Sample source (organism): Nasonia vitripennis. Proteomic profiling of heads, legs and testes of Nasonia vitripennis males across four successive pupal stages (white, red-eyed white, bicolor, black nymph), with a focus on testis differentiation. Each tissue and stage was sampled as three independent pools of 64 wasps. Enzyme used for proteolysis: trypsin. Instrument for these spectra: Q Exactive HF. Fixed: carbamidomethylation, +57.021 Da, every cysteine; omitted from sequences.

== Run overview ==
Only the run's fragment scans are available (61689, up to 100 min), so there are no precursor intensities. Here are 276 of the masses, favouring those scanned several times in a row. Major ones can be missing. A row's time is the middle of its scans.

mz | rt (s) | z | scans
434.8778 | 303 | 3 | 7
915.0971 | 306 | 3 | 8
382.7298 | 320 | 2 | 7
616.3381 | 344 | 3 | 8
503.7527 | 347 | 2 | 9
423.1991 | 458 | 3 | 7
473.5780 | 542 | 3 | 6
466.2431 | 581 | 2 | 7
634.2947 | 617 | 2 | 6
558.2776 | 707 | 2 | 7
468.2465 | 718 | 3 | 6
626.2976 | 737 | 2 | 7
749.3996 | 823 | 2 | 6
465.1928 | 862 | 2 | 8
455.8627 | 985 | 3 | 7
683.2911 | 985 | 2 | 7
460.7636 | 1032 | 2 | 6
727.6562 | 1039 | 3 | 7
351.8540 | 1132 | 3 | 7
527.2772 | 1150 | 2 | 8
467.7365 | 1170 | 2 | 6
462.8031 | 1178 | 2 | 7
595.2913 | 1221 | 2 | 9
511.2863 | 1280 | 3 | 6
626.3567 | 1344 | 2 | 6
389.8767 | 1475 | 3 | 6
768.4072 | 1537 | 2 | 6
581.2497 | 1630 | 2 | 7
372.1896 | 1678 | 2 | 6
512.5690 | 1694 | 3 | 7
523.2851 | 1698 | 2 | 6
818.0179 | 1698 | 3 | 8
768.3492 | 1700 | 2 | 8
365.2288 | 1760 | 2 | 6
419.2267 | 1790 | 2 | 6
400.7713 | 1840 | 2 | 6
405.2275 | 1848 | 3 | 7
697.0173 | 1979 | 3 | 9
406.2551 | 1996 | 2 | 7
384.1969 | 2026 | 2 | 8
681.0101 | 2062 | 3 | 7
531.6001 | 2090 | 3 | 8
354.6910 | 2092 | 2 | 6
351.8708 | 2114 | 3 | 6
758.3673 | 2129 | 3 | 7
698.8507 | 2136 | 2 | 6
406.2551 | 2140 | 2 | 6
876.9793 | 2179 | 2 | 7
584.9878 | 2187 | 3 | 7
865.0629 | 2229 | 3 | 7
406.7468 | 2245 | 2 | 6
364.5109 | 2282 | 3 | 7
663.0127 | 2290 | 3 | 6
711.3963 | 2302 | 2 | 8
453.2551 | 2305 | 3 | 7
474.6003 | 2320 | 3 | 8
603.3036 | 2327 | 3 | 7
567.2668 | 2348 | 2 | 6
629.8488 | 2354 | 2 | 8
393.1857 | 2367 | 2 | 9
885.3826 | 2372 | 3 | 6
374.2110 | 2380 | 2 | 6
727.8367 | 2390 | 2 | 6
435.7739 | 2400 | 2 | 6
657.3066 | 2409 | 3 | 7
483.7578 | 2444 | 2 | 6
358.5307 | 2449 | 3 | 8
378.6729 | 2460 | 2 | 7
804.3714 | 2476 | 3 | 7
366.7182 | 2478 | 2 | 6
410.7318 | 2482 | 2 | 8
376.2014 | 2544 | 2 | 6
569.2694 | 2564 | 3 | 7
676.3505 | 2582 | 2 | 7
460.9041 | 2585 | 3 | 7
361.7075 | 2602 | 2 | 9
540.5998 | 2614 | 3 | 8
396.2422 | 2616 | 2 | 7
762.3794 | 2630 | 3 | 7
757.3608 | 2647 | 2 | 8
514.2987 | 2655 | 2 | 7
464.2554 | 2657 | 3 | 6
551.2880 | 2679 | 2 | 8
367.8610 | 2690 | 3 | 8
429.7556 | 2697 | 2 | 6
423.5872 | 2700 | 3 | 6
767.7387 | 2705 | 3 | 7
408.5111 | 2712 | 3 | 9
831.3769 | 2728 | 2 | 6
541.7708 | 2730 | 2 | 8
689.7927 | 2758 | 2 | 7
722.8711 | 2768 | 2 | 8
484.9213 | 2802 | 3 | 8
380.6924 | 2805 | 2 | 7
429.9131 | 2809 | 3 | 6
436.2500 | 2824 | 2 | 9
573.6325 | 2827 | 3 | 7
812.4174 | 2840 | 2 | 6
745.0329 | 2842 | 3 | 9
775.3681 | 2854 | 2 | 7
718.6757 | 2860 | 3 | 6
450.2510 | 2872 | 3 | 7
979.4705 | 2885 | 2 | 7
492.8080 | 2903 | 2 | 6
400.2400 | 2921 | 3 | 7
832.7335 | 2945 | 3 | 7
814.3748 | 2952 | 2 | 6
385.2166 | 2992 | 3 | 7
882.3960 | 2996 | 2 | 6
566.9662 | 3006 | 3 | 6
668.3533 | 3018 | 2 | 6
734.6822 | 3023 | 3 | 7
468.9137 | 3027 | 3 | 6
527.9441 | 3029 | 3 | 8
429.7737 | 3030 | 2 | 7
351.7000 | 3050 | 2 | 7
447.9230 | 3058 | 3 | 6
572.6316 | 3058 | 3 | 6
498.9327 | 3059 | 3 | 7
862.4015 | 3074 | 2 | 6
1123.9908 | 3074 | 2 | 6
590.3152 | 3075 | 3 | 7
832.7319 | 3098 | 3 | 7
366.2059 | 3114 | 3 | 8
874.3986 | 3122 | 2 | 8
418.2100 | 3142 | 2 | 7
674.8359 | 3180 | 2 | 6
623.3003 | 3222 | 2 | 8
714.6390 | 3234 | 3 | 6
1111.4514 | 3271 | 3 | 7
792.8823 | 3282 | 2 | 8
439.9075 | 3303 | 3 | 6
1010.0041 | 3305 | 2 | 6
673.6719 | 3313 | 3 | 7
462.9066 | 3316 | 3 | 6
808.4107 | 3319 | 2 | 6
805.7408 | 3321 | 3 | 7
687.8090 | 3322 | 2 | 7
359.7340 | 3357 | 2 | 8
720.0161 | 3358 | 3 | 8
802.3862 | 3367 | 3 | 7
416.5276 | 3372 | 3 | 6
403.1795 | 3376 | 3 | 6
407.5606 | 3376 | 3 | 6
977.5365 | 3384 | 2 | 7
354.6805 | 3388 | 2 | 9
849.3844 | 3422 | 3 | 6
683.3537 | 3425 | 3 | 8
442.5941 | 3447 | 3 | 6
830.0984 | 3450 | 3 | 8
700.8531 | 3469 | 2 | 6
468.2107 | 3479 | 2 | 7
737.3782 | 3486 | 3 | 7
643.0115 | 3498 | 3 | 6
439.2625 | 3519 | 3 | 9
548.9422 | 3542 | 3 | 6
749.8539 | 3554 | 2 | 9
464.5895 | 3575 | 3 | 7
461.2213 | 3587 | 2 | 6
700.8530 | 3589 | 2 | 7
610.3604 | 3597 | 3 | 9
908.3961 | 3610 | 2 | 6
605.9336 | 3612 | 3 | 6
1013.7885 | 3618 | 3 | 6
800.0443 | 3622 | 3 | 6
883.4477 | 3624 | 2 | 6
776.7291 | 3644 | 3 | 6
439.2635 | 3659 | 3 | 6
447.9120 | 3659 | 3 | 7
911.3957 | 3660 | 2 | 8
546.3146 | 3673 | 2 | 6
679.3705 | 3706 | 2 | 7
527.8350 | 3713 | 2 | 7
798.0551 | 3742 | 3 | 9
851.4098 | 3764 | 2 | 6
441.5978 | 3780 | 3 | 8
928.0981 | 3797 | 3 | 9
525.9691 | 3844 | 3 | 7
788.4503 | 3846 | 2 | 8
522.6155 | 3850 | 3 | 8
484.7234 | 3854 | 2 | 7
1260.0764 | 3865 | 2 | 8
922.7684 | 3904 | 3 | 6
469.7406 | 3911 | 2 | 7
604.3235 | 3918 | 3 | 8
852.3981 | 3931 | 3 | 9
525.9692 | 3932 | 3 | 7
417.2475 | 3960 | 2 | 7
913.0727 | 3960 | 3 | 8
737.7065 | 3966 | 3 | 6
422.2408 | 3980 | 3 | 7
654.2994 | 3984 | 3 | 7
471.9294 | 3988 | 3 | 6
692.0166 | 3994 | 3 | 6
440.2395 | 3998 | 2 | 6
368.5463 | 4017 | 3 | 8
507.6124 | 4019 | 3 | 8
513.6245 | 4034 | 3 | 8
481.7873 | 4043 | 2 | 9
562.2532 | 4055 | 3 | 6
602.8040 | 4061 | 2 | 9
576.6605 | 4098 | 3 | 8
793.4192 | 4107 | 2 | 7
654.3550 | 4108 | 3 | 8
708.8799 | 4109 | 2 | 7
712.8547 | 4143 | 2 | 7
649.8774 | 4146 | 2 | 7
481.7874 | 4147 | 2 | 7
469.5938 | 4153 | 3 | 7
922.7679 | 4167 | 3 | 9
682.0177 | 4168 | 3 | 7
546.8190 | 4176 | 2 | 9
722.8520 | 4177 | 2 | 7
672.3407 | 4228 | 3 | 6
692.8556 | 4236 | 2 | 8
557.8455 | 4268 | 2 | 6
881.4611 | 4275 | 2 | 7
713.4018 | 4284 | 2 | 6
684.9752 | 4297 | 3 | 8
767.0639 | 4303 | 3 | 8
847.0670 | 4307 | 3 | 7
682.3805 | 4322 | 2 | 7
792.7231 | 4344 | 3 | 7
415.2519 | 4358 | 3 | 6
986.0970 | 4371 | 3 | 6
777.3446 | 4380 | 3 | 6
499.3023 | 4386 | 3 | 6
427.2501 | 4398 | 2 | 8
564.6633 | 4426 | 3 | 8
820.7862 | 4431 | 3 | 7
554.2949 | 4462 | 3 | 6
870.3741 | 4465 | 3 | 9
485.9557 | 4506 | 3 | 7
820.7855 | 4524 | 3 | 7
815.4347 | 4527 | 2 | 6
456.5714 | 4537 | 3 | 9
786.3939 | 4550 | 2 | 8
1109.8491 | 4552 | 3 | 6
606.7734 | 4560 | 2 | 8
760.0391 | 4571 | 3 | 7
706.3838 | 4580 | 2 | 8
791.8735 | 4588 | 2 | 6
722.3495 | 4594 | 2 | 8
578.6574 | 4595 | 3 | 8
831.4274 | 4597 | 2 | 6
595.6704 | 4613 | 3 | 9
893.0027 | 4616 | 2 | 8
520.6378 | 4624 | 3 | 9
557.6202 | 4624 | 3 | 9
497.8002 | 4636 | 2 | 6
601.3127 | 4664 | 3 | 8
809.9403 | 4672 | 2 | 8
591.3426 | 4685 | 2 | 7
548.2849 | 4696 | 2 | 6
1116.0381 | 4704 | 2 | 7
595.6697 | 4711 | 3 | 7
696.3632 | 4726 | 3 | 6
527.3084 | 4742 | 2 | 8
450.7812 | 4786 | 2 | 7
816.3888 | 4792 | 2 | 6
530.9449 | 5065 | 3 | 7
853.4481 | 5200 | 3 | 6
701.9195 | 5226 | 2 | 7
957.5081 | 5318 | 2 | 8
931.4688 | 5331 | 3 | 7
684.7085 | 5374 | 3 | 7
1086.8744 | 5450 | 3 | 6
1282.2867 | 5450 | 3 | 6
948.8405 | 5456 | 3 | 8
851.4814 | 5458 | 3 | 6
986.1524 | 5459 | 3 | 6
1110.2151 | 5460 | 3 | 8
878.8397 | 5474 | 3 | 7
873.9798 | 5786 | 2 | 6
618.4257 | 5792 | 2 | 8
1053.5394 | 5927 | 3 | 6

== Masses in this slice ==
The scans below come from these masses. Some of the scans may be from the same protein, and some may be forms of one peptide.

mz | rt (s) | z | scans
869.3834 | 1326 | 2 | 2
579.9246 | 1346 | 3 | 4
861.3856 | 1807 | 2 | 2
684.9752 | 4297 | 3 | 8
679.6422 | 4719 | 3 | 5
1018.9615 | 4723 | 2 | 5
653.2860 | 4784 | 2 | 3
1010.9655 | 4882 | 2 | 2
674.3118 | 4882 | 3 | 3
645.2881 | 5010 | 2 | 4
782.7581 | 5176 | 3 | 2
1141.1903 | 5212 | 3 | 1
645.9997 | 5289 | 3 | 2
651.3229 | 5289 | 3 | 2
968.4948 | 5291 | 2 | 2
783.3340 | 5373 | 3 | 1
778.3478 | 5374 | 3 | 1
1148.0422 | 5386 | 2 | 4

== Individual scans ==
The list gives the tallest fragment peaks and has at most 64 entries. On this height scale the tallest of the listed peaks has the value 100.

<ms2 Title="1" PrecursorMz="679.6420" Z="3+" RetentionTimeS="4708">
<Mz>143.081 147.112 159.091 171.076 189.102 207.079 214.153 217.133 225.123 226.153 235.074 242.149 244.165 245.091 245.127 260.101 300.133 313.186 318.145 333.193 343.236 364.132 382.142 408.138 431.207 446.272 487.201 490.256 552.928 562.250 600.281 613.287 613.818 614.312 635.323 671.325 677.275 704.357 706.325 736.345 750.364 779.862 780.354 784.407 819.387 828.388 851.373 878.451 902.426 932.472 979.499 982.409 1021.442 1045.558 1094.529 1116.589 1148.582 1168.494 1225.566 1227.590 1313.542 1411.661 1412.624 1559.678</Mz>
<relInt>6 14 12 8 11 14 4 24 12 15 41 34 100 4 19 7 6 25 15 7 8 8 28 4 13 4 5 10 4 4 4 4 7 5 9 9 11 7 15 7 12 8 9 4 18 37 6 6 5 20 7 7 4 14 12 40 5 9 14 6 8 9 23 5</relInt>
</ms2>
Proposed peptides:
#1 M[Oxidation]SFPFWMDTKDYEVPK (99%)
Protein: Uncharacterized protein (A0A7M7IX93)
Peaks accounted for: 147.112 -> y1; 244.165 -> y2; 343.236 -> y3; 750.364 -> y6; 878.451 -> y7; 979.499 -> y8; 490.256 -> y8^2; 1094.529 -> y9; 1225.566 -> y10; 613.287 -> y10^2; 1411.661 -> y11; 706.325 -> y11^2; 779.862 -> y12^2; 828.388 -> y13^2; 235.074 -> b2; 382.142 -> b3; 226.153 -> y2-H2O; 819.387 -> y13-H2O^2; 171.076 -> b2-CH4SO; 318.145 -> b3-CH4SO; 364.132 -> b3-H2O; 207.079 -> a2; 217.133 -> internal FP-CO; 245.127 -> internal FP; 408.138 -> internal DYE; 431.207 -> internal PFW; 562.250 -> internal PFWM; 677.275 -> internal PFWMD; 159.091 -> immonium W

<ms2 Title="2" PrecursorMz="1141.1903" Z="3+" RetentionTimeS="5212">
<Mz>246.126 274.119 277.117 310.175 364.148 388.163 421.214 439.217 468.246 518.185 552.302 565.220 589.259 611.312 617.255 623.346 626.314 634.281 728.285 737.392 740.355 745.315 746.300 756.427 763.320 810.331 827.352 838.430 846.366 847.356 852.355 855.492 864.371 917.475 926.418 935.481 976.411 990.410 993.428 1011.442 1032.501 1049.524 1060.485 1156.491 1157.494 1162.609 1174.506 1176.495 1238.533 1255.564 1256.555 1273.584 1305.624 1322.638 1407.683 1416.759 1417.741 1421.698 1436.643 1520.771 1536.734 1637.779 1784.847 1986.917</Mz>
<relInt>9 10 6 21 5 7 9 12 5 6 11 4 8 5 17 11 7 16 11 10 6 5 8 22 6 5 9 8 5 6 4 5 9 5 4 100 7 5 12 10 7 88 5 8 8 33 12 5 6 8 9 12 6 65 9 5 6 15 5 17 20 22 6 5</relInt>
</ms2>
Proposed peptides:
#1 GSFENVETFYVYSNFTDVCINPTNALEYK (99%)
Protein: Uncharacterized protein (A0A7M7IX93)
Peaks accounted for: 310.175 -> y2; 439.217 -> y3; 552.302 -> y4; 623.346 -> y5; 838.430 -> y7; 935.481 -> y8; 468.246 -> y8^2; 1049.524 -> y9; 1162.609 -> y10; 1322.638 -> y11; 1421.698 -> y12; 1536.734 -> y13; 1637.779 -> y14; 1784.847 -> y15; 634.281 -> b6; 763.320 -> b7; 864.371 -> b8; 1011.442 -> b9; 1174.506 -> b10; 1273.584 -> b11; 1436.643 -> b12; 917.475 -> y8-H2O; 1032.501 -> y9-NH3; 1305.624 -> y11-NH3; 274.119 -> b3-H2O; 518.185 -> b5-NH3; 617.255 -> b6-NH3; 745.315 -> b7-H2O; 746.300 -> b7-NH3; 846.366 -> b8-H2O; 847.356 -> b8-NH3; 993.428 -> b9-H2O; 1156.491 -> b10-H2O; 1255.564 -> b11-H2O; 1256.555 -> b11-NH3; 277.117 -> internal FE; 364.148 -> internal SFE; 388.163 -> internal CIN; 626.314 -> internal PTNALE; 1157.494 -> b10-H2O M+1

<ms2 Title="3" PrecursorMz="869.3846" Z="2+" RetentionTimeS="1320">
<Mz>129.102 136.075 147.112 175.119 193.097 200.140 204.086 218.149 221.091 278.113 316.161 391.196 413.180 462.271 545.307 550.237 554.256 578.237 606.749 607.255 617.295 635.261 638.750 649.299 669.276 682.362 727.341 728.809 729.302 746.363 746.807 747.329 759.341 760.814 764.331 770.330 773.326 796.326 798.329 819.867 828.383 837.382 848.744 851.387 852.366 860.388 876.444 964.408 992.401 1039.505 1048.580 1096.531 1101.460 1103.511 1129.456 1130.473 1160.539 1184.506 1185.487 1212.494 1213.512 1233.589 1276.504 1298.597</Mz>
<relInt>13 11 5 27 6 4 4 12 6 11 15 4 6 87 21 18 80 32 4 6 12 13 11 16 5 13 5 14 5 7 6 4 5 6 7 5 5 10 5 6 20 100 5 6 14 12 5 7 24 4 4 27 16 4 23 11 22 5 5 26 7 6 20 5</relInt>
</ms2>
Proposed peptides:
#1 GYGYHGYGHHM[Oxidation]PFAK (99%)
Protein: Uncharacterized protein (A0A7M7IX93)
Peaks accounted for: 147.112 -> y1; 218.149 -> y2; 462.271 -> y4; 746.363 -> y6; 1103.511 -> y9; 1160.539 -> y10; 649.299 -> y11^2; 759.341 -> y13^2; 221.091 -> b2; 278.113 -> b3; 578.237 -> b5; 635.261 -> b6; 798.329 -> b7; 992.401 -> b9; 1129.456 -> b10; 1276.504 -> b11; 638.750 -> b11^2; 760.814 -> b13^2; 796.326 -> b14^2; 129.102 -> y1-H2O; 200.140 -> y2-H2O; 545.307 -> y5-CH4SO; 682.362 -> y6-CH4SO; 876.444 -> y8-CH4SO; 1039.505 -> y9-CH4SO; 1096.531 -> y10-CH4SO; 1233.589 -> y11-CH4SO; 617.295 -> y11-CH4SO^2; 727.341 -> y13-CH4SO^2; 1212.494 -> b11-CH4SO; 193.097 -> a2; 550.237 -> a5; 770.330 -> a7; 964.408 -> a9; 1101.460 -> a10; 837.382 -> precursor-CH4SO^2; 860.388 -> precursor-H2O^2; 136.075 -> immonium Y

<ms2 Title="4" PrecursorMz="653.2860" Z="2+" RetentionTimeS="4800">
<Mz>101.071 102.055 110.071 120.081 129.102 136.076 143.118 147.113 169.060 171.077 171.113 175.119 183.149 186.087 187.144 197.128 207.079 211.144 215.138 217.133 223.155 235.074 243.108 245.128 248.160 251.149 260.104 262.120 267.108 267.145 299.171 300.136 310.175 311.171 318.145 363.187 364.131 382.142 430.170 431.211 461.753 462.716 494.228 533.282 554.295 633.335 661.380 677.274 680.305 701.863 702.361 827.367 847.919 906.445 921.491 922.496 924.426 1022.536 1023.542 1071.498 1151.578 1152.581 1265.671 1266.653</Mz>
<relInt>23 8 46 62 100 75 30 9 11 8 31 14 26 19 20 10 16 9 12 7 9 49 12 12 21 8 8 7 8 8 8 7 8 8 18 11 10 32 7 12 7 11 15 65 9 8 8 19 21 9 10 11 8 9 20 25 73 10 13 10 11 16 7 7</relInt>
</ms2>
Against scan 1, the neutral mass is about 731.35 Da lighter. Shared peaks include that scan's b2, b3 and y1. Moved by the same mass, divided by the ion's charge: that scan's y8 to 248.160 (y2 here), y9 to 363.187 (y3 here), y10 to 494.228 (y4 here), y11 to 680.305 (y5 here), y13^2 to 462.716 (y7^2 here).
Proposed peptides:
#1 M[Oxidation]SFPFWMDTK (99%)
Protein: Uncharacterized protein (A0A7M7IX93)
Peaks accounted for: 147.113 -> y1; 248.160 -> y2; 363.187 -> y3; 494.228 -> y4; 680.305 -> y5; 827.367 -> y6; 924.426 -> y7; 462.716 -> y7^2; 1071.498 -> y8; 235.074 -> b2; 382.142 -> b3; 129.102 -> y1-H2O; 171.077 -> b2-CH4SO; 318.145 -> b3-CH4SO; 364.131 -> b3-H2O; 207.079 -> a2; 677.274 -> internal PFWMD; 120.081 -> immonium F

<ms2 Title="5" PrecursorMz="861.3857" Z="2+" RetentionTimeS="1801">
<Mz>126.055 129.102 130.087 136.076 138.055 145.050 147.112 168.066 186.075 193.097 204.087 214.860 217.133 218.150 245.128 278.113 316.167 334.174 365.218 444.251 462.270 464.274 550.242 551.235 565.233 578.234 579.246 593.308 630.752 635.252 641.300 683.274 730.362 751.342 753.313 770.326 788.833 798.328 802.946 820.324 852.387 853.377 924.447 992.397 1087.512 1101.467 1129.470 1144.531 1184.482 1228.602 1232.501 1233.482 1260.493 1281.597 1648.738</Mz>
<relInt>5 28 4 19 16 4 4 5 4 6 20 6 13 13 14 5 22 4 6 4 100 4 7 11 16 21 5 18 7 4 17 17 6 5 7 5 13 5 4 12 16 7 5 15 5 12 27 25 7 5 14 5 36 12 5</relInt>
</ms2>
Compared with scan 3, this peptide measures about 16.00 Da lighter. The peaks in common include that scan's b5, b6, b7, b9, b10, y1, y2 and y4. Moved by the same mass, divided by the ion's charge: scan 3's b11 to 1260.493, b11^2 to 630.752, y6 to 730.362, y9 to 1087.512, y10 to 1144.531.
Proposed peptides:
#1 GYGYHGYGHHMPFAK (99%)
Protein: Uncharacterized protein (A0A7M7IX93)
Peaks accounted for: 147.112 -> y1; 218.150 -> y2; 365.218 -> y3; 462.270 -> y4; 593.308 -> y5; 730.362 -> y6; 924.447 -> y8; 1087.512 -> y9; 1144.531 -> y10; 1281.597 -> y11; 641.300 -> y11^2; 751.342 -> y13^2; 278.113 -> b3; 578.234 -> b5; 635.252 -> b6; 798.328 -> b7; 992.397 -> b9; 1129.470 -> b10; 565.233 -> b10^2; 1260.493 -> b11; 630.752 -> b11^2; 129.102 -> y1-H2O; 130.087 -> y1-NH3; 193.097 -> a2; 550.242 -> a5; 770.326 -> a7; 1101.467 -> a10; 1232.501 -> a11; 852.387 -> precursor-H2O^2; 217.133 -> internal PF-CO; 245.128 -> internal PF; 316.167 -> internal PFA; 136.076 -> immonium Y

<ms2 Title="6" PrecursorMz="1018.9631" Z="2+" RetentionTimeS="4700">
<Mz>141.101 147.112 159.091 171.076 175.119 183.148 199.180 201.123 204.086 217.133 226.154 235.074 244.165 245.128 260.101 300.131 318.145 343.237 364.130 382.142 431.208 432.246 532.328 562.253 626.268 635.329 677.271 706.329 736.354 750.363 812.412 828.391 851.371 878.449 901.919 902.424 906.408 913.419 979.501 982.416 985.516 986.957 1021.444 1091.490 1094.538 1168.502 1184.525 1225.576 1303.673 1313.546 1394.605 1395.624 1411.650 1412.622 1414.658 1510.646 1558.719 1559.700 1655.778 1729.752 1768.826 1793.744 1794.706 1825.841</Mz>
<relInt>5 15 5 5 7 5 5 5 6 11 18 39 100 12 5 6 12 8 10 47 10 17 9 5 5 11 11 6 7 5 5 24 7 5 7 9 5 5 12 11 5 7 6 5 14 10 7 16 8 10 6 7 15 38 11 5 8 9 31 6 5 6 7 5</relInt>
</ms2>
Same neutral mass as scan 1, in a different charge state and at about the same time. Shared peaks include that scan's y6, y7, y8, y9, y10, y11, y11^2 and y13^2.
Proposed peptides:
#1 M[Oxidation]SFPFWMDTKDYEVPK (99%)
Protein: Uncharacterized protein (A0A7M7IX93)
Peaks accounted for: 147.112 -> y1; 244.165 -> y2; 343.237 -> y3; 750.363 -> y6; 878.449 -> y7; 979.501 -> y8; 1094.538 -> y9; 1225.576 -> y10; 1411.650 -> y11; 706.329 -> y11^2; 1558.719 -> y12; 1655.778 -> y13; 828.391 -> y13^2; 901.919 -> y14^2; 235.074 -> b2; 382.142 -> b3; 626.268 -> b5; 1793.744 -> b14; 226.154 -> y2-H2O; 171.076 -> b2-CH4SO; 318.145 -> b3-CH4SO; 364.130 -> b3-H2O; 1729.752 -> b14-CH4SO; 986.957 -> precursor-CH4SO^2; 217.133 -> internal FP-CO; 245.128 -> internal FP; 431.208 -> internal PFW; 677.271 -> internal PFWMD; 159.091 -> immonium W; 902.424 -> y14^2 M+1

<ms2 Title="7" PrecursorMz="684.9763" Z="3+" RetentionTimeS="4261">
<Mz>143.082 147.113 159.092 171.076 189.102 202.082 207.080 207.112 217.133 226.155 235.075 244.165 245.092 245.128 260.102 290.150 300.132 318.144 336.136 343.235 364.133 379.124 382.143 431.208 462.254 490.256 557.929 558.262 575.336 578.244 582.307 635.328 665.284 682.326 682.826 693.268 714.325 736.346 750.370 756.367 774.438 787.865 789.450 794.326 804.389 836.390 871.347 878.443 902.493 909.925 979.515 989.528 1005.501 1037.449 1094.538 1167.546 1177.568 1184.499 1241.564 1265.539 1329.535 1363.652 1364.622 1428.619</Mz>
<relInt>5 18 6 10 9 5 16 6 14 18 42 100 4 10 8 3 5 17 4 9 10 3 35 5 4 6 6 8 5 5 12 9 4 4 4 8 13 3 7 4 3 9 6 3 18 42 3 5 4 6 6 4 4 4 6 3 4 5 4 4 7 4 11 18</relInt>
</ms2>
Against scan 6, the neutral mass is about 16.00 Da heavier. The peaks in common include scan 6's b2, b3, y1, y2, y3, y6, y8 and y9. Moved by the same mass, divided by the ion's charge: that scan's y10 to 1241.564, y11^2 to 714.325, y13^2 to 836.390, y14^2 to 909.925.
Proposed peptides:
#1 M[Oxidation]SFPFWM[Oxidation]DTKDYEVPK (99%)
Protein: Uncharacterized protein (A0A7M7IX93)
Peaks accounted for: 147.113 -> y1; 244.165 -> y2; 343.235 -> y3; 750.370 -> y6; 979.515 -> y8; 490.256 -> y8^2; 1094.538 -> y9; 1241.564 -> y10; 714.325 -> y11^2; 787.865 -> y12^2; 836.390 -> y13^2; 557.929 -> y13^3; 909.925 -> y14^2; 235.075 -> b2; 382.143 -> b3; 226.155 -> y2-H2O; 1177.568 -> y10-CH4SO; 1363.652 -> y11-CH4SO; 682.326 -> y11-CH4SO^2; 804.389 -> y13-CH4SO^2; 171.076 -> b2-CH4SO; 318.144 -> b3-CH4SO; 364.133 -> b3-H2O; 794.326 -> b6-H2O; 207.080 -> a2; 217.133 -> internal FP-CO; 245.128 -> internal FP; 431.208 -> internal PFW; 578.244 -> internal PFWM[Oxidation]; 693.268 -> internal PFWM[Oxidation]D; 159.092 -> immonium W; 558.262 -> y13^3 M+1; 682.826 -> y11-CH4SO^2 M+1

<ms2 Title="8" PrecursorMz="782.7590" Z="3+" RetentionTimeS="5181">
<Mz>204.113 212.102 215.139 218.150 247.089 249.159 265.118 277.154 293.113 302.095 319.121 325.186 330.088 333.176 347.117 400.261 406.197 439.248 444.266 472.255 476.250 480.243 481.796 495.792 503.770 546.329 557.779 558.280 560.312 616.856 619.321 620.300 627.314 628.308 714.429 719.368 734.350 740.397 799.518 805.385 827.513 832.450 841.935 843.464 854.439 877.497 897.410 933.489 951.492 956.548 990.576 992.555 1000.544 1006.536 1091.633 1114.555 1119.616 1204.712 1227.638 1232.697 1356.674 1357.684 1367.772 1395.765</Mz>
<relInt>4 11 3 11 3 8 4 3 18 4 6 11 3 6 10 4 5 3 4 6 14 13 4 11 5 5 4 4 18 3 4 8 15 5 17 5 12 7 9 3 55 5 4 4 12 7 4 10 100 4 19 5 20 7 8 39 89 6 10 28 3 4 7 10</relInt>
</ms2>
Proposed peptides:
#1 YIRLPAIYEIYPNLFFDAK (99%)
Protein: Uncharacterized protein (A0A7M7IX93)
Peaks accounted for: 218.150 -> y2; 333.176 -> y3; 480.243 -> y4; 627.314 -> y5; 740.397 -> y6; 854.439 -> y7; 951.492 -> y8; 476.250 -> y8^2; 1114.555 -> y9; 557.779 -> y9^2; 1227.638 -> y10; 1356.674 -> y11; 277.154 -> b2; 714.429 -> b6; 827.513 -> b7; 990.576 -> b8; 495.792 -> b8^2; 1119.616 -> b9; 560.312 -> b9^2; 1232.697 -> b10; 616.856 -> b10^2; 1395.765 -> b11; 933.489 -> y8-H2O; 249.159 -> a2; 799.518 -> a7; 1204.712 -> a10; 1367.772 -> a11; 212.102 -> internal PN; 265.118 -> internal YE-CO; 293.113 -> internal YE; 325.186 -> internal PNL; 406.197 -> internal IYE; 472.255 -> internal PNLF; 619.321 -> internal PNLFF; 734.350 -> internal PNLFFD; 558.280 -> y9^2 M+1; 1357.684 -> y11 M+1

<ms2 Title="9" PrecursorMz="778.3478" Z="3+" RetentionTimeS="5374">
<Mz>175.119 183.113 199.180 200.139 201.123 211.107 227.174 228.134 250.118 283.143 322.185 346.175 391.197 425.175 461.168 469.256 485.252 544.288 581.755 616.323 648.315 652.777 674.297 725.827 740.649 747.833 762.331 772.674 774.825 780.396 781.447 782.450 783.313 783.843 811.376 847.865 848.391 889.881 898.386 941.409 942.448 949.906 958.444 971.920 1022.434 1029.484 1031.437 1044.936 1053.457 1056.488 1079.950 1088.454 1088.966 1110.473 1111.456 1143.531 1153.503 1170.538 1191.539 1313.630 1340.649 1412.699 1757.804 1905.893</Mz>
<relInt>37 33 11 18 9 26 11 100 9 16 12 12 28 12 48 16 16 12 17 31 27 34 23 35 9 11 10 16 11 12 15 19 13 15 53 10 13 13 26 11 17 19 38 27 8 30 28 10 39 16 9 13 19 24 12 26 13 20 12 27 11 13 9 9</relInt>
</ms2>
Proposed peptides:
#1 LNYFTEDVGLNAFYYYFR and a potassium ion in place of a proton (+37.956 Da), position not fixed by the fragments (90%)
Protein: Uncharacterized protein (A0A7M7IX93)
Peaks accounted for: 175.119 -> y1; 322.185 -> y2; 485.252 -> y3; 648.315 -> y4; 811.376 -> y5; 958.444 -> y6; 1029.484 -> y7; 1143.531 -> y8; 1313.630 -> y10; 1412.699 -> y11; 847.865 -> y13^2; 898.386 -> y14^2; 971.920 -> y15^2; 1053.457 -> y16^2; 1110.473 -> y17^2; 740.649 -> y17^3; 228.134 -> b2; 391.197 -> b3; 941.409 -> y6-NH3; 889.881 -> y14-NH3^2; 1044.936 -> y16-NH3^2; 211.107 -> b2-NH3; 200.139 -> a2; 772.674 -> precursor-NH3^3

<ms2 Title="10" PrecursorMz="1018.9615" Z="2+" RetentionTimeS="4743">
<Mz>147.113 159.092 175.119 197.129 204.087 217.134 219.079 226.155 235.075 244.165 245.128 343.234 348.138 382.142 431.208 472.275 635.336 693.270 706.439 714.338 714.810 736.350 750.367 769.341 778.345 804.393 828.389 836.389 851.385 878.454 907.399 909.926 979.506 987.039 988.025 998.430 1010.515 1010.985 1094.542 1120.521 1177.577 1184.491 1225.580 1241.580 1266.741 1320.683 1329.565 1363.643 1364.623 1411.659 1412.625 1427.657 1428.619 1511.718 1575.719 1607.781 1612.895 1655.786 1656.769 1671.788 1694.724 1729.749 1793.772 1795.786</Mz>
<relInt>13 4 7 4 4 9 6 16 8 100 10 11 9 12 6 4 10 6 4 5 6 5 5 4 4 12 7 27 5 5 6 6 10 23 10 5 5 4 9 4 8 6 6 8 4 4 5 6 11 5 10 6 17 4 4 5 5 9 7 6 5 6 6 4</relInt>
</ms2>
Same precursor as scan 6. A modification may sit on another residue here, which would move the fragments between the two sites. The peaks in common include that scan's b14, y1, y2, y3, y6, y7, y8 and y9.
Proposed peptides:
#1 MSFPFWM[Oxidation]DTKDYEVPK (95%)
Protein: Uncharacterized protein (A0A7M7IX93)
Peaks accounted for: 147.113 -> y1; 244.165 -> y2; 343.234 -> y3; 472.275 -> y4; 635.336 -> y5; 750.367 -> y6; 878.454 -> y7; 979.506 -> y8; 1094.542 -> y9; 1241.580 -> y10; 1427.657 -> y11; 714.338 -> y11^2; 1671.788 -> y13; 836.389 -> y13^2; 909.926 -> y14^2; 219.079 -> b2; 1793.772 -> b14; 226.155 -> y2-H2O; 1177.577 -> y10-CH4SO; 1607.781 -> y13-CH4SO; 804.393 -> y13-CH4SO^2; 348.138 -> b3-H2O; 778.345 -> b6-H2O; 693.270 -> b11-NH3^2; 1729.749 -> b14-CH4SO; 197.129 -> internal VP; 217.134 -> internal FP-CO; 245.128 -> internal FP; 431.208 -> internal PFW; 159.092 -> immonium W

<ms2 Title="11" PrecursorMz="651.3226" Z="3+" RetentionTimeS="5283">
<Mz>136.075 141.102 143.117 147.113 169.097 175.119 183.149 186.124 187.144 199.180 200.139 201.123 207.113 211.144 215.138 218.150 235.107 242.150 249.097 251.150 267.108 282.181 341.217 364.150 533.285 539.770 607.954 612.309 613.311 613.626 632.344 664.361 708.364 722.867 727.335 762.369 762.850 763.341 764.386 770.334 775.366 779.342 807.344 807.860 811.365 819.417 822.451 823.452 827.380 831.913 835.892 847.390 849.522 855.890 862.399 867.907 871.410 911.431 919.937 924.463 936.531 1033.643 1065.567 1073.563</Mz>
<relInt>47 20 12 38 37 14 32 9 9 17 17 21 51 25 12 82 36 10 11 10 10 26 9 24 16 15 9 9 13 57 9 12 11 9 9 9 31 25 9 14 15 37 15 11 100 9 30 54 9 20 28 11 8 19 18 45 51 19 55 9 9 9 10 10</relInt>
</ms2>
Proposed peptides:
#1 LPAIYEIYPNLFFDAK plus a calcium ion in place of two protons (+37.947 Da), site not determined (40%)
#2 none of these (60%)
Protein: Uncharacterized protein (A0A7M7IX93), if the peptide is right
Peaks accounted for: 147.113 -> y1; 218.150 -> y2; 779.342 -> y12^2; 835.892 -> y13^2; 871.410 -> y14^2; 919.937 -> y15^2; 613.626 -> y15^3; 211.144 -> b2; 282.181 -> b3; 200.139 -> y2-H2O; 201.123 -> y2-NH3; 827.380 -> y13-NH3^2; 862.399 -> y14-H2O^2; 911.431 -> y15-NH3^2; 183.149 -> a2; 136.075 -> immonium Y

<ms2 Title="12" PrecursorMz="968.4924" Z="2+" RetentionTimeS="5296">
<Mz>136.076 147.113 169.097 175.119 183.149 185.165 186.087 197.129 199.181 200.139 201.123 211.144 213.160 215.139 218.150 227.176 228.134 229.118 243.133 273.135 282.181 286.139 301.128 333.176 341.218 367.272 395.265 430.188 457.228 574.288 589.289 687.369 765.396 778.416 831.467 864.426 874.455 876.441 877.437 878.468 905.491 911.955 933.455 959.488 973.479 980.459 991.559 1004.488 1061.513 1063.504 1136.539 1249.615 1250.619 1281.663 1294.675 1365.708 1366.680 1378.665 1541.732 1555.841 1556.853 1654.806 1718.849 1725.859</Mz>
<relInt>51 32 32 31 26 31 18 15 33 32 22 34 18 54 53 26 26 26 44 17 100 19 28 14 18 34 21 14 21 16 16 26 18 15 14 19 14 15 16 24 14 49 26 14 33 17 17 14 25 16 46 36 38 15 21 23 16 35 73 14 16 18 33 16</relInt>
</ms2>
Proposed peptides:
#1 LPAIYEIYPNLFFDAK and a sodium ion in place of a proton (+21.982 Da), position not fixed by the fragments (90%)
Protein: Uncharacterized protein (A0A7M7IX93)
Peaks accounted for: 147.113 -> y1; 218.150 -> y2; 973.479 -> y8; 1136.539 -> y9; 1249.615 -> y10; 1378.665 -> y11; 1541.732 -> y12; 1654.806 -> y13; 1725.859 -> y14; 911.955 -> y15^2; 211.144 -> b2; 282.181 -> b3; 395.265 -> b4; 687.369 -> b6; 1718.849 -> b14; 200.139 -> y2-H2O; 201.123 -> y2-NH3; 183.149 -> a2; 367.272 -> a4; 959.488 -> precursor-H2O^2; 169.097 -> internal PA; 215.139 -> internal EI-CO; 228.134 -> internal NL; 243.133 -> internal EI; 574.288 -> internal PAIYE; 136.076 -> immonium Y; 1250.619 -> y10 M+1

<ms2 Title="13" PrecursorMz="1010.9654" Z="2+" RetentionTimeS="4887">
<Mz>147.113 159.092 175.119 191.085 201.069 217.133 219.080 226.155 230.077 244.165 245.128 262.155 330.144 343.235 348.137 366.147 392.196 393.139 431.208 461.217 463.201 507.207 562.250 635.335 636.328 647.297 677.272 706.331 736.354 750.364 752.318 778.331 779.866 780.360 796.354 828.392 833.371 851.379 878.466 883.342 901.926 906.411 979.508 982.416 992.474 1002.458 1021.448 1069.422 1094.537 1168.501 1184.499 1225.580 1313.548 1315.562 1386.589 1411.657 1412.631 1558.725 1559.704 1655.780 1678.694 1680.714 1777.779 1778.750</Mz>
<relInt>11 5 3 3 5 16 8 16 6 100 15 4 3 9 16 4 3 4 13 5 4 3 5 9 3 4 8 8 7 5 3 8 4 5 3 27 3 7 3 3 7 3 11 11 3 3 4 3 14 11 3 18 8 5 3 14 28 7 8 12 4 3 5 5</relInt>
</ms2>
Compared with scan 1, the neutral mass is about 15.99 Da lighter. Shared peaks include that scan's y7, y8, y9, y10, y11, y11^2, y12^2 and y13^2. Shifted by that mass: scan 1's b2 to 219.080, b3 to 366.147.
Proposed peptides:
#1 MSFPFWMDTKDYEVPK (99%)
Protein: Uncharacterized protein (A0A7M7IX93)
Peaks accounted for: 147.113 -> y1; 244.165 -> y2; 343.235 -> y3; 635.335 -> y5; 750.364 -> y6; 878.466 -> y7; 979.508 -> y8; 1094.537 -> y9; 1225.580 -> y10; 1411.657 -> y11; 706.331 -> y11^2; 1558.725 -> y12; 779.866 -> y12^2; 1655.780 -> y13; 828.392 -> y13^2; 901.926 -> y14^2; 219.080 -> b2; 366.147 -> b3; 463.201 -> b4; 796.354 -> b6; 1386.589 -> b11; 1678.694 -> b13; 226.155 -> y2-H2O; 201.069 -> b2-H2O; 348.137 -> b3-H2O; 778.331 -> b6-H2O; 191.085 -> a2; 1002.458 -> precursor-NH3^2; 217.133 -> internal FP-CO; 245.128 -> internal FP; 392.196 -> internal FPF; 431.208 -> internal PFW; 507.207 -> internal DYEV; 562.250 -> internal PFWM; 677.272 -> internal PFWMD; 159.092 -> immonium W

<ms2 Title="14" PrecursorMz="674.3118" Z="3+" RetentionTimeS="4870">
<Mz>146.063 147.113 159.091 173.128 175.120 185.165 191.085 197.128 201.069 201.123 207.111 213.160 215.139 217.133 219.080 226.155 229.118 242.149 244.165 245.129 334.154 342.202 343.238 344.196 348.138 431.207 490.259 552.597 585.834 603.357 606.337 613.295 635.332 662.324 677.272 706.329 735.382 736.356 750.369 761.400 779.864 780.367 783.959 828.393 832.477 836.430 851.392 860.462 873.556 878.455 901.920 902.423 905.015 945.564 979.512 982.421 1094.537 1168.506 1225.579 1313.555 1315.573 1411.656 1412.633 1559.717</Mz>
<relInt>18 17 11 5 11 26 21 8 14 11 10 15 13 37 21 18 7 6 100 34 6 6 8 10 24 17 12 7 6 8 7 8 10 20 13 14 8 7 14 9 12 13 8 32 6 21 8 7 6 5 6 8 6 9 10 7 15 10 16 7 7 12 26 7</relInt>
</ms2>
Same neutral mass as scan 13, at another charge and at about the same time. The peaks in common include that scan's y8, y9, y10, y11, y11^2, y12^2, y13^2 and y14^2.
Proposed peptides:
#1 MSFPFWMDTKDYEVPK (99%)
Protein: Uncharacterized protein (A0A7M7IX93)
Peaks accounted for: 147.113 -> y1; 244.165 -> y2; 343.238 -> y3; 635.332 -> y5; 750.369 -> y6; 878.455 -> y7; 979.512 -> y8; 490.259 -> y8^2; 1094.537 -> y9; 1225.579 -> y10; 613.295 -> y10^2; 1411.656 -> y11; 706.329 -> y11^2; 779.864 -> y12^2; 828.393 -> y13^2; 552.597 -> y13^3; 901.920 -> y14^2; 219.080 -> b2; 226.155 -> y2-H2O; 860.462 -> y7-H2O; 201.069 -> b2-H2O; 348.138 -> b3-H2O; 191.085 -> a2; 197.128 -> internal VP; 201.123 -> internal EV-CO; 217.133 -> internal FP-CO; 229.118 -> internal EV; 245.129 -> internal FP; 334.154 -> internal FW; 431.207 -> internal PFW; 677.272 -> internal PFWMD; 159.091 -> immonium W; 780.367 -> y12^2 M+1; 902.423 -> y14^2 M+1

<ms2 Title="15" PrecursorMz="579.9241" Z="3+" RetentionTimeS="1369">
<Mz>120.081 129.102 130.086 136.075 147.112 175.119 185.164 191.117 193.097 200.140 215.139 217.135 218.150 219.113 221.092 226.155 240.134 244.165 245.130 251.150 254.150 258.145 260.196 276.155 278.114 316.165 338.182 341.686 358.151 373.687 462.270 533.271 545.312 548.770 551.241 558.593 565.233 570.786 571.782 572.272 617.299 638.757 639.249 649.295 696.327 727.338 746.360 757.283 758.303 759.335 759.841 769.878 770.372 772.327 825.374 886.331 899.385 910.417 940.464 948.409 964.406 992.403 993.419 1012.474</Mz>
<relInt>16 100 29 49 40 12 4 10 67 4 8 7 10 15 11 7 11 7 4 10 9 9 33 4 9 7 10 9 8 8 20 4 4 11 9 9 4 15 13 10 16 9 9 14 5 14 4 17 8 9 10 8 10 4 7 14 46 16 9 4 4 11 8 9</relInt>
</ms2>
Same neutral mass as scan 3, at another charge. Recurring here: that scan's b9, b11^2, y1, y2, y4, y6, y11^2 and y13^2.
Proposed peptides:
#1 GYGYHGYGHHM[Oxidation]PFAK (99%)
Protein: Uncharacterized protein (A0A7M7IX93)
Peaks accounted for: 147.112 -> y1; 218.150 -> y2; 462.270 -> y4; 746.360 -> y6; 373.687 -> y6^2; 649.295 -> y11^2; 759.335 -> y13^2; 221.092 -> b2; 278.114 -> b3; 992.403 -> b9; 565.233 -> b10^2; 638.757 -> b11^2; 129.102 -> y1-H2O; 130.086 -> y1-NH3; 200.140 -> y2-H2O; 545.312 -> y5-CH4SO; 341.686 -> y6-CH4SO^2; 617.299 -> y11-CH4SO^2; 727.338 -> y13-CH4SO^2; 193.097 -> a2; 964.406 -> a9; 558.593 -> precursor-CH4SO^3; 316.165 -> internal PFA; 358.151 -> internal GYH; 120.081 -> immonium F; 136.075 -> immonium Y; 759.841 -> y13^2 M+1

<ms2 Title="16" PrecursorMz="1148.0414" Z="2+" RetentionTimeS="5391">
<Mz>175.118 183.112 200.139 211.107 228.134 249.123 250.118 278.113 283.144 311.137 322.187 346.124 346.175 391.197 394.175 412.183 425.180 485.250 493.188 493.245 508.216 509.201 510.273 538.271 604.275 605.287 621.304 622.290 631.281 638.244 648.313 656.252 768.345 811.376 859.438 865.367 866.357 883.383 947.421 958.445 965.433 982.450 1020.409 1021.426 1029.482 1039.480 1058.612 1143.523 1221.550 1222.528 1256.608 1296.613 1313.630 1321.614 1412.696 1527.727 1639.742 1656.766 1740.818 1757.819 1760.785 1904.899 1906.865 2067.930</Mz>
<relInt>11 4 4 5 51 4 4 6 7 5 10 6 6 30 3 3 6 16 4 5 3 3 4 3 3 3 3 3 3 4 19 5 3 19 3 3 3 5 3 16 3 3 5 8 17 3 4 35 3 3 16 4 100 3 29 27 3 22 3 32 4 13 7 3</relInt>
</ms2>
Compared with scan 9, this peptide measures about 37.95 Da lighter. The peaks in common include that scan's y3, y4, y5, y6, y7, y8, y10 and y11.
Proposed peptides:
#1 LNYFTEDVGLNAFYYYFR (99%)
Protein: Uncharacterized protein (A0A7M7IX93)
Peaks accounted for: 175.118 -> y1; 322.187 -> y2; 485.250 -> y3; 648.313 -> y4; 811.376 -> y5; 958.445 -> y6; 1029.482 -> y7; 1143.523 -> y8; 1256.608 -> y9; 1313.630 -> y10; 1412.696 -> y11; 1527.727 -> y12; 1656.766 -> y13; 1757.819 -> y14; 1904.899 -> y15; 2067.930 -> y16; 228.134 -> b2; 391.197 -> b3; 883.383 -> b7; 982.450 -> b8; 1039.480 -> b9; 631.281 -> y4-NH3; 1296.613 -> y10-NH3; 1639.742 -> y13-NH3; 211.107 -> b2-NH3; 621.304 -> b5-H2O; 622.290 -> b5-NH3; 865.367 -> b7-H2O; 866.357 -> b7-NH3; 200.139 -> a2; 249.123 -> internal FT; 250.118 -> internal NY-CO; 278.113 -> internal NY; 283.144 -> internal YF-CO; 311.137 -> internal YF; 346.124 -> internal TED; 394.175 -> internal YFT-H2O; 412.183 -> internal YFT; 425.180 -> internal NYF

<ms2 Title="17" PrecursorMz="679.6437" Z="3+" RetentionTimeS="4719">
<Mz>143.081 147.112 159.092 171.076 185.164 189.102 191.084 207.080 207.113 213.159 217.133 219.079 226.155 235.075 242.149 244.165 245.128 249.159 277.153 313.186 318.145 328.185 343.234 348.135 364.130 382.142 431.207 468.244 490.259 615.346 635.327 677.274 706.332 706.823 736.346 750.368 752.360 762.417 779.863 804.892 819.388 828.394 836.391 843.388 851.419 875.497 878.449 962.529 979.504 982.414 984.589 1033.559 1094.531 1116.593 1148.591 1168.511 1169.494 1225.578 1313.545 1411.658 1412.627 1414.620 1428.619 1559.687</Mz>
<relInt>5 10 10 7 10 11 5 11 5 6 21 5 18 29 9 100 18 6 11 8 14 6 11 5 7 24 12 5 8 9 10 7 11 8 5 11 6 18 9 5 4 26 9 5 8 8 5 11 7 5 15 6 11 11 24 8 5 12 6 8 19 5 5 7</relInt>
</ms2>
The same neutral mass as scan 10, in a different charge state and at about the same time. A modification may sit on another residue here, which would move the fragments between the two sites. The peaks in common include scan 10's y1, y2, y3, y6, y7, y8 and y9.
Proposed peptides:
#1 M[Oxidation]SFPFWMDTKDYEVPK (99%)
Protein: Uncharacterized protein (A0A7M7IX93)
Peaks accounted for: 147.112 -> y1; 244.165 -> y2; 343.234 -> y3; 750.368 -> y6; 878.449 -> y7; 979.504 -> y8; 490.259 -> y8^2; 1094.531 -> y9; 1225.578 -> y10; 1411.658 -> y11; 706.332 -> y11^2; 779.863 -> y12^2; 828.394 -> y13^2; 235.075 -> b2; 382.142 -> b3; 226.155 -> y2-H2O; 819.388 -> y13-H2O^2; 171.076 -> b2-CH4SO; 318.145 -> b3-CH4SO; 364.130 -> b3-H2O; 207.080 -> a2; 217.133 -> internal FP-CO; 245.128 -> internal FP; 431.207 -> internal PFW; 677.274 -> internal PFWMD; 159.092 -> immonium W

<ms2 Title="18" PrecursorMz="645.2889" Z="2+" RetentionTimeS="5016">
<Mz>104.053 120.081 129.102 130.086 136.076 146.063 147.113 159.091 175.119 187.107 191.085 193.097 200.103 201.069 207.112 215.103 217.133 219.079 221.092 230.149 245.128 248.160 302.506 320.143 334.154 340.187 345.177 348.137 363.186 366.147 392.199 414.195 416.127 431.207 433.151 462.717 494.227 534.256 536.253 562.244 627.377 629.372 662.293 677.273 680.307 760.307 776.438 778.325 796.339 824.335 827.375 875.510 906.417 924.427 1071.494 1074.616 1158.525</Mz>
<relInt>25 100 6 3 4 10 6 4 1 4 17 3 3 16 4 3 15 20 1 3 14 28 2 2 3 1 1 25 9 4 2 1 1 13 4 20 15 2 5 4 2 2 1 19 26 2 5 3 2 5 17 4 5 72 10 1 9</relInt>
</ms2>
Compared with scan 4, the neutral mass is about 15.99 Da lighter. The peaks in common include scan 4's y2, y3, y4, y5, y6, y7, y7^2 and y8. Moved by the same mass: that scan's b2 to 219.079, b3 to 366.147.
Proposed peptides:
#1 MSFPFWMDTK (99%)
Protein: Uncharacterized protein (A0A7M7IX93)
Peaks accounted for: 147.113 -> y1; 248.160 -> y2; 363.186 -> y3; 494.227 -> y4; 680.307 -> y5; 827.375 -> y6; 414.195 -> y6^2; 924.427 -> y7; 462.717 -> y7^2; 1071.494 -> y8; 536.253 -> y8^2; 1158.525 -> y9; 219.079 -> b2; 366.147 -> b3; 129.102 -> y1-H2O; 130.086 -> y1-NH3; 230.149 -> y2-H2O; 345.177 -> y3-H2O; 662.293 -> y5-H2O; 906.417 -> y7-H2O; 201.069 -> b2-H2O; 348.137 -> b3-H2O; 191.085 -> a2; 217.133 -> internal FP-CO; 245.128 -> internal FP; 334.154 -> internal FW; 392.199 -> internal FPF; 431.207 -> internal PFW; 433.151 -> internal WMD; 562.244 -> internal PFWM; 677.273 -> internal PFWMD; 778.325 -> internal PFWMDT; 104.053 -> immonium M; 120.081 -> immonium F; 159.091 -> immonium W

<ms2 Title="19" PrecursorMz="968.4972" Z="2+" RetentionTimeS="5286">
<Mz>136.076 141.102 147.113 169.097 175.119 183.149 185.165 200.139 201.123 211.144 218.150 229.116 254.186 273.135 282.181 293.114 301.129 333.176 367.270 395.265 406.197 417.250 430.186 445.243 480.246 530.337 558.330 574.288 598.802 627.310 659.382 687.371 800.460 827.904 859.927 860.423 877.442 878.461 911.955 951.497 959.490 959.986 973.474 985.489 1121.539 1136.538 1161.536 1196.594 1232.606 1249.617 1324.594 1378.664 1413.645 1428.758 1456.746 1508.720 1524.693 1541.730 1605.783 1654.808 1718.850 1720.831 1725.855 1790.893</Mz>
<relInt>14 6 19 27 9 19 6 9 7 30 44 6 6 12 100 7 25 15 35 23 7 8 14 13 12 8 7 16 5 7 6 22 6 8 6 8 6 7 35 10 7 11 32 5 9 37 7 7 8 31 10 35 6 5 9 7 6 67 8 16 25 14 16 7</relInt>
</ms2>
Proposed peptides: unassigned

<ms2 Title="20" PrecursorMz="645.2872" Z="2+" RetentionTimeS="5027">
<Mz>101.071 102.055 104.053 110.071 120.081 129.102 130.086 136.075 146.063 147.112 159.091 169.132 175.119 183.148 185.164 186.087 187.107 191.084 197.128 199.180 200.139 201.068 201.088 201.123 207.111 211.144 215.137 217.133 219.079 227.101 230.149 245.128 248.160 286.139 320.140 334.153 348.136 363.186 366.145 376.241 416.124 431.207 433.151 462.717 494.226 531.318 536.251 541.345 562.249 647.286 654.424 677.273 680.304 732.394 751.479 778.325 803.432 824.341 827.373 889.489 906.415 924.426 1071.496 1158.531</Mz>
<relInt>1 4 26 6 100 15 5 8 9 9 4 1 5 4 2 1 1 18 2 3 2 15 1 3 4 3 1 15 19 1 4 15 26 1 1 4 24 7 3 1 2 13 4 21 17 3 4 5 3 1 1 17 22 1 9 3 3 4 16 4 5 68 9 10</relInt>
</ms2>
The same precursor as scan 18 and at about the same time. Shared peaks include that scan's y4, y5, y6, y7, y7^2, y8, y8^2 and y9.
Proposed peptides:
#1 MSFPFWMDTK (99%)
Protein: Uncharacterized protein (A0A7M7IX93)
Peaks accounted for: 147.112 -> y1; 248.160 -> y2; 363.186 -> y3; 494.226 -> y4; 680.304 -> y5; 827.373 -> y6; 924.426 -> y7; 462.717 -> y7^2; 1071.496 -> y8; 536.251 -> y8^2; 1158.531 -> y9; 219.079 -> b2; 366.145 -> b3; 129.102 -> y1-H2O; 130.086 -> y1-NH3; 230.149 -> y2-H2O; 906.415 -> y7-H2O; 201.068 -> b2-H2O; 348.136 -> b3-H2O; 191.084 -> a2; 217.133 -> internal FP-CO; 245.128 -> internal FP; 334.153 -> internal FW; 431.207 -> internal PFW; 433.151 -> internal WMD; 562.249 -> internal PFWM; 677.273 -> internal PFWMD; 778.325 -> internal PFWMDT; 104.053 -> immonium M; 120.081 -> immonium F; 159.091 -> immonium W

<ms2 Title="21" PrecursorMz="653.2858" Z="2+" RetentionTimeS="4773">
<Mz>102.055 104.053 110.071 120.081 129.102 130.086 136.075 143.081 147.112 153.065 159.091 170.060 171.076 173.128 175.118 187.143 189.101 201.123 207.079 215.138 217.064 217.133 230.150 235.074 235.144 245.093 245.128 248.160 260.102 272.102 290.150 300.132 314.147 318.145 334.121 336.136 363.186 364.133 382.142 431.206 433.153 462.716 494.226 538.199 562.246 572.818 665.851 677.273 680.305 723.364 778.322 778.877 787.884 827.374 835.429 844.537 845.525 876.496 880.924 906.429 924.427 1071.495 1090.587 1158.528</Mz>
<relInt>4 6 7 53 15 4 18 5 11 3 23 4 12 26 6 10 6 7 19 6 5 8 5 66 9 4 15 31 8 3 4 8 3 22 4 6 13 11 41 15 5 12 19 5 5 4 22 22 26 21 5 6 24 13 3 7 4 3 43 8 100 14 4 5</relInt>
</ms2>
The same precursor as scan 4 and at about the same time. Shared peaks include scan 4's y2, y3, y4, y5, y6, y7, y7^2 and y8.
Proposed peptides:
#1 M[Oxidation]SFPFWMDTK (99%)
Protein: Uncharacterized protein (A0A7M7IX93)
Peaks accounted for: 147.112 -> y1; 248.160 -> y2; 363.186 -> y3; 494.226 -> y4; 680.305 -> y5; 827.374 -> y6; 924.427 -> y7; 462.716 -> y7^2; 1071.495 -> y8; 1158.528 -> y9; 235.074 -> b2; 382.142 -> b3; 129.102 -> y1-H2O; 130.086 -> y1-NH3; 230.150 -> y2-H2O; 171.076 -> b2-CH4SO; 217.064 -> b2-H2O; 318.145 -> b3-CH4SO; 364.133 -> b3-H2O; 207.079 -> a2; 217.133 -> internal FP-CO; 245.128 -> internal FP; 431.206 -> internal PFW; 433.153 -> internal WMD; 562.246 -> internal PFWM; 677.273 -> internal PFWMD; 778.322 -> internal PFWMDT; 104.053 -> immonium M; 120.081 -> immonium F; 159.091 -> immonium W

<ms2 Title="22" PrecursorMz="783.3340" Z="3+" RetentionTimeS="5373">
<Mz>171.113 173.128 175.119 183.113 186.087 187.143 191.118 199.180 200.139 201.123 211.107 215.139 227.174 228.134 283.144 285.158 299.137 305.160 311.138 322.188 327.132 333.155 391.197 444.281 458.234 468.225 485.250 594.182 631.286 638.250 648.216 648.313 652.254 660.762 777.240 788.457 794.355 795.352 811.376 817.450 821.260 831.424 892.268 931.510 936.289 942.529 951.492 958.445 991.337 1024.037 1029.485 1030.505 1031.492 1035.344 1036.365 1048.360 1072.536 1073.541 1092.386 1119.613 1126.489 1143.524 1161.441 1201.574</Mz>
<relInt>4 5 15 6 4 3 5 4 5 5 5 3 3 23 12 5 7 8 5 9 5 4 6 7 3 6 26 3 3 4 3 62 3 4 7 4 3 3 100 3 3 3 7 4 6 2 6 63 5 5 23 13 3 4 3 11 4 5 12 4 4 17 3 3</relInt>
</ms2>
Against scan 16, the neutral mass is about 52.91 Da heavier. The peaks in common include scan 16's y1, y2, y3, y4, y5, y6, y7 and y8. Moved by the same mass: that scan's b7 to 936.289, b9 to 1092.386.
Proposed peptides:
#1 LNYFTEDVGLNAFYYYFR and an iron(III) ion in place of three protons (+52.911 Da), position not fixed by the fragments (90%)
Protein: Uncharacterized protein (A0A7M7IX93)
Peaks accounted for: 175.119 -> y1; 322.188 -> y2; 485.250 -> y3; 648.313 -> y4; 811.376 -> y5; 958.445 -> y6; 1029.485 -> y7; 1143.524 -> y8; 228.134 -> b2; 391.197 -> b3; 821.260 -> b6; 936.289 -> b7; 1092.386 -> b9; 305.160 -> y2-NH3; 468.225 -> y3-NH3; 631.286 -> y4-NH3; 794.355 -> y5-NH3; 1126.489 -> y8-NH3; 211.107 -> b2-NH3; 200.139 -> a2; 171.113 -> internal GL; 186.087 -> internal NA; 283.144 -> internal YF-CO; 285.158 -> internal GLN; 299.137 -> internal YY-CO; 311.138 -> internal YF; 327.132 -> internal YY; 333.155 -> internal NAF

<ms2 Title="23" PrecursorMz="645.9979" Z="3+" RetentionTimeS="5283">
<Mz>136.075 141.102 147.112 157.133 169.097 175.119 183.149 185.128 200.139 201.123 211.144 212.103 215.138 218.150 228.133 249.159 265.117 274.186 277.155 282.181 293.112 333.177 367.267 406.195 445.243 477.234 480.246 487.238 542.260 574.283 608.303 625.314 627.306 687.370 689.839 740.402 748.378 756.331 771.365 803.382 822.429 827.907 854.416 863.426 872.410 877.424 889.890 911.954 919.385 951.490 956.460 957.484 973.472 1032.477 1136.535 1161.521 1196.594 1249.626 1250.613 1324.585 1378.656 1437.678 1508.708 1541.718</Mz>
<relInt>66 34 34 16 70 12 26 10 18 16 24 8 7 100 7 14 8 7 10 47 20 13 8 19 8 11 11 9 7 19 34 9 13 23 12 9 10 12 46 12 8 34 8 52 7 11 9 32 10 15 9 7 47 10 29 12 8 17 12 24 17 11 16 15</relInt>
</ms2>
The same neutral mass and time as scan 12, whose b6, y2, y8, y9, y10, y11, y12 and y15^2 are here too. So this is probably the same peptide, though this scan can't settle it alone.
Proposed peptides: no peptide assigned

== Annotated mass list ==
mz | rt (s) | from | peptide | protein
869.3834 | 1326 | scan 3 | GYGYHGYGHHM[Oxidation]PFAK | Uncharacterized protein (A0A7M7IX93)
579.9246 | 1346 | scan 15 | GYGYHGYGHHM[Oxidation]PFAK | Uncharacterized protein (A0A7M7IX93)
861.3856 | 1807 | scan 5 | GYGYHGYGHHMPFAK | Uncharacterized protein (A0A7M7IX93)
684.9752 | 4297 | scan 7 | M[Oxidation]SFPFWM[Oxidation]DTKDYEVPK | Uncharacterized protein (A0A7M7IX93)
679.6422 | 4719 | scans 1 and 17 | M[Oxidation]SFPFWMDTKDYEVPK | Uncharacterized protein (A0A7M7IX93)
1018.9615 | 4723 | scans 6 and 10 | M[Oxidation]SFPFWMDTKDYEVPK | Uncharacterized protein (A0A7M7IX93)
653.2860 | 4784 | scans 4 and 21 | M[Oxidation]SFPFWMDTK | Uncharacterized protein (A0A7M7IX93)
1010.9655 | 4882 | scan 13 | MSFPFWMDTKDYEVPK | Uncharacterized protein (A0A7M7IX93)
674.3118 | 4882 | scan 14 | MSFPFWMDTKDYEVPK | Uncharacterized protein (A0A7M7IX93)
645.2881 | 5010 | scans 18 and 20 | MSFPFWMDTK | Uncharacterized protein (A0A7M7IX93)
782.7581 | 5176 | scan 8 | YIRLPAIYEIYPNLFFDAK | Uncharacterized protein (A0A7M7IX93)
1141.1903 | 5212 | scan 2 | GSFENVETFYVYSNFTDVCINPTNALEYK | Uncharacterized protein (A0A7M7IX93)
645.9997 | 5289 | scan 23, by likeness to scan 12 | LPAIYEIYPNLFFDAK plus a sodium ion in place of a proton (+21.982 Da), site not determined | Uncharacterized protein (A0A7M7IX93)
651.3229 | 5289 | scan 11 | LPAIYEIYPNLFFDAK, carrying a calcium ion in place of two protons (+37.947 Da) at an undetermined site (only a guess) | Uncharacterized protein (A0A7M7IX93), if the peptide is right
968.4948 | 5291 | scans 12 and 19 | LPAIYEIYPNLFFDAK, carrying a sodium ion in place of a proton (+21.982 Da) at an undetermined site | Uncharacterized protein (A0A7M7IX93)
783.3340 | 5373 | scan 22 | LNYFTEDVGLNAFYYYFR with an iron(III) ion in place of three protons (+52.911 Da) (unlocalised) | Uncharacterized protein (A0A7M7IX93)
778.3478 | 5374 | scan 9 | LNYFTEDVGLNAFYYYFR with a potassium ion in place of a proton (+37.956 Da); the site is not settled | Uncharacterized protein (A0A7M7IX93)
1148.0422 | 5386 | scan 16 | LNYFTEDVGLNAFYYYFR | Uncharacterized protein (A0A7M7IX93)

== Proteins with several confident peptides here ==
- Scans 1, 2, 3, 4, 5, 6, 7, 8, 9, 10, 12, 13, 14, 15, 16, 17, 18, 20, 21 and 22: 7 peptides of Uncharacterized protein (A0A7M7IX93). These scans cover residues 156-174 and 187-264 of its 698 residues. Scan 11 may belong here too.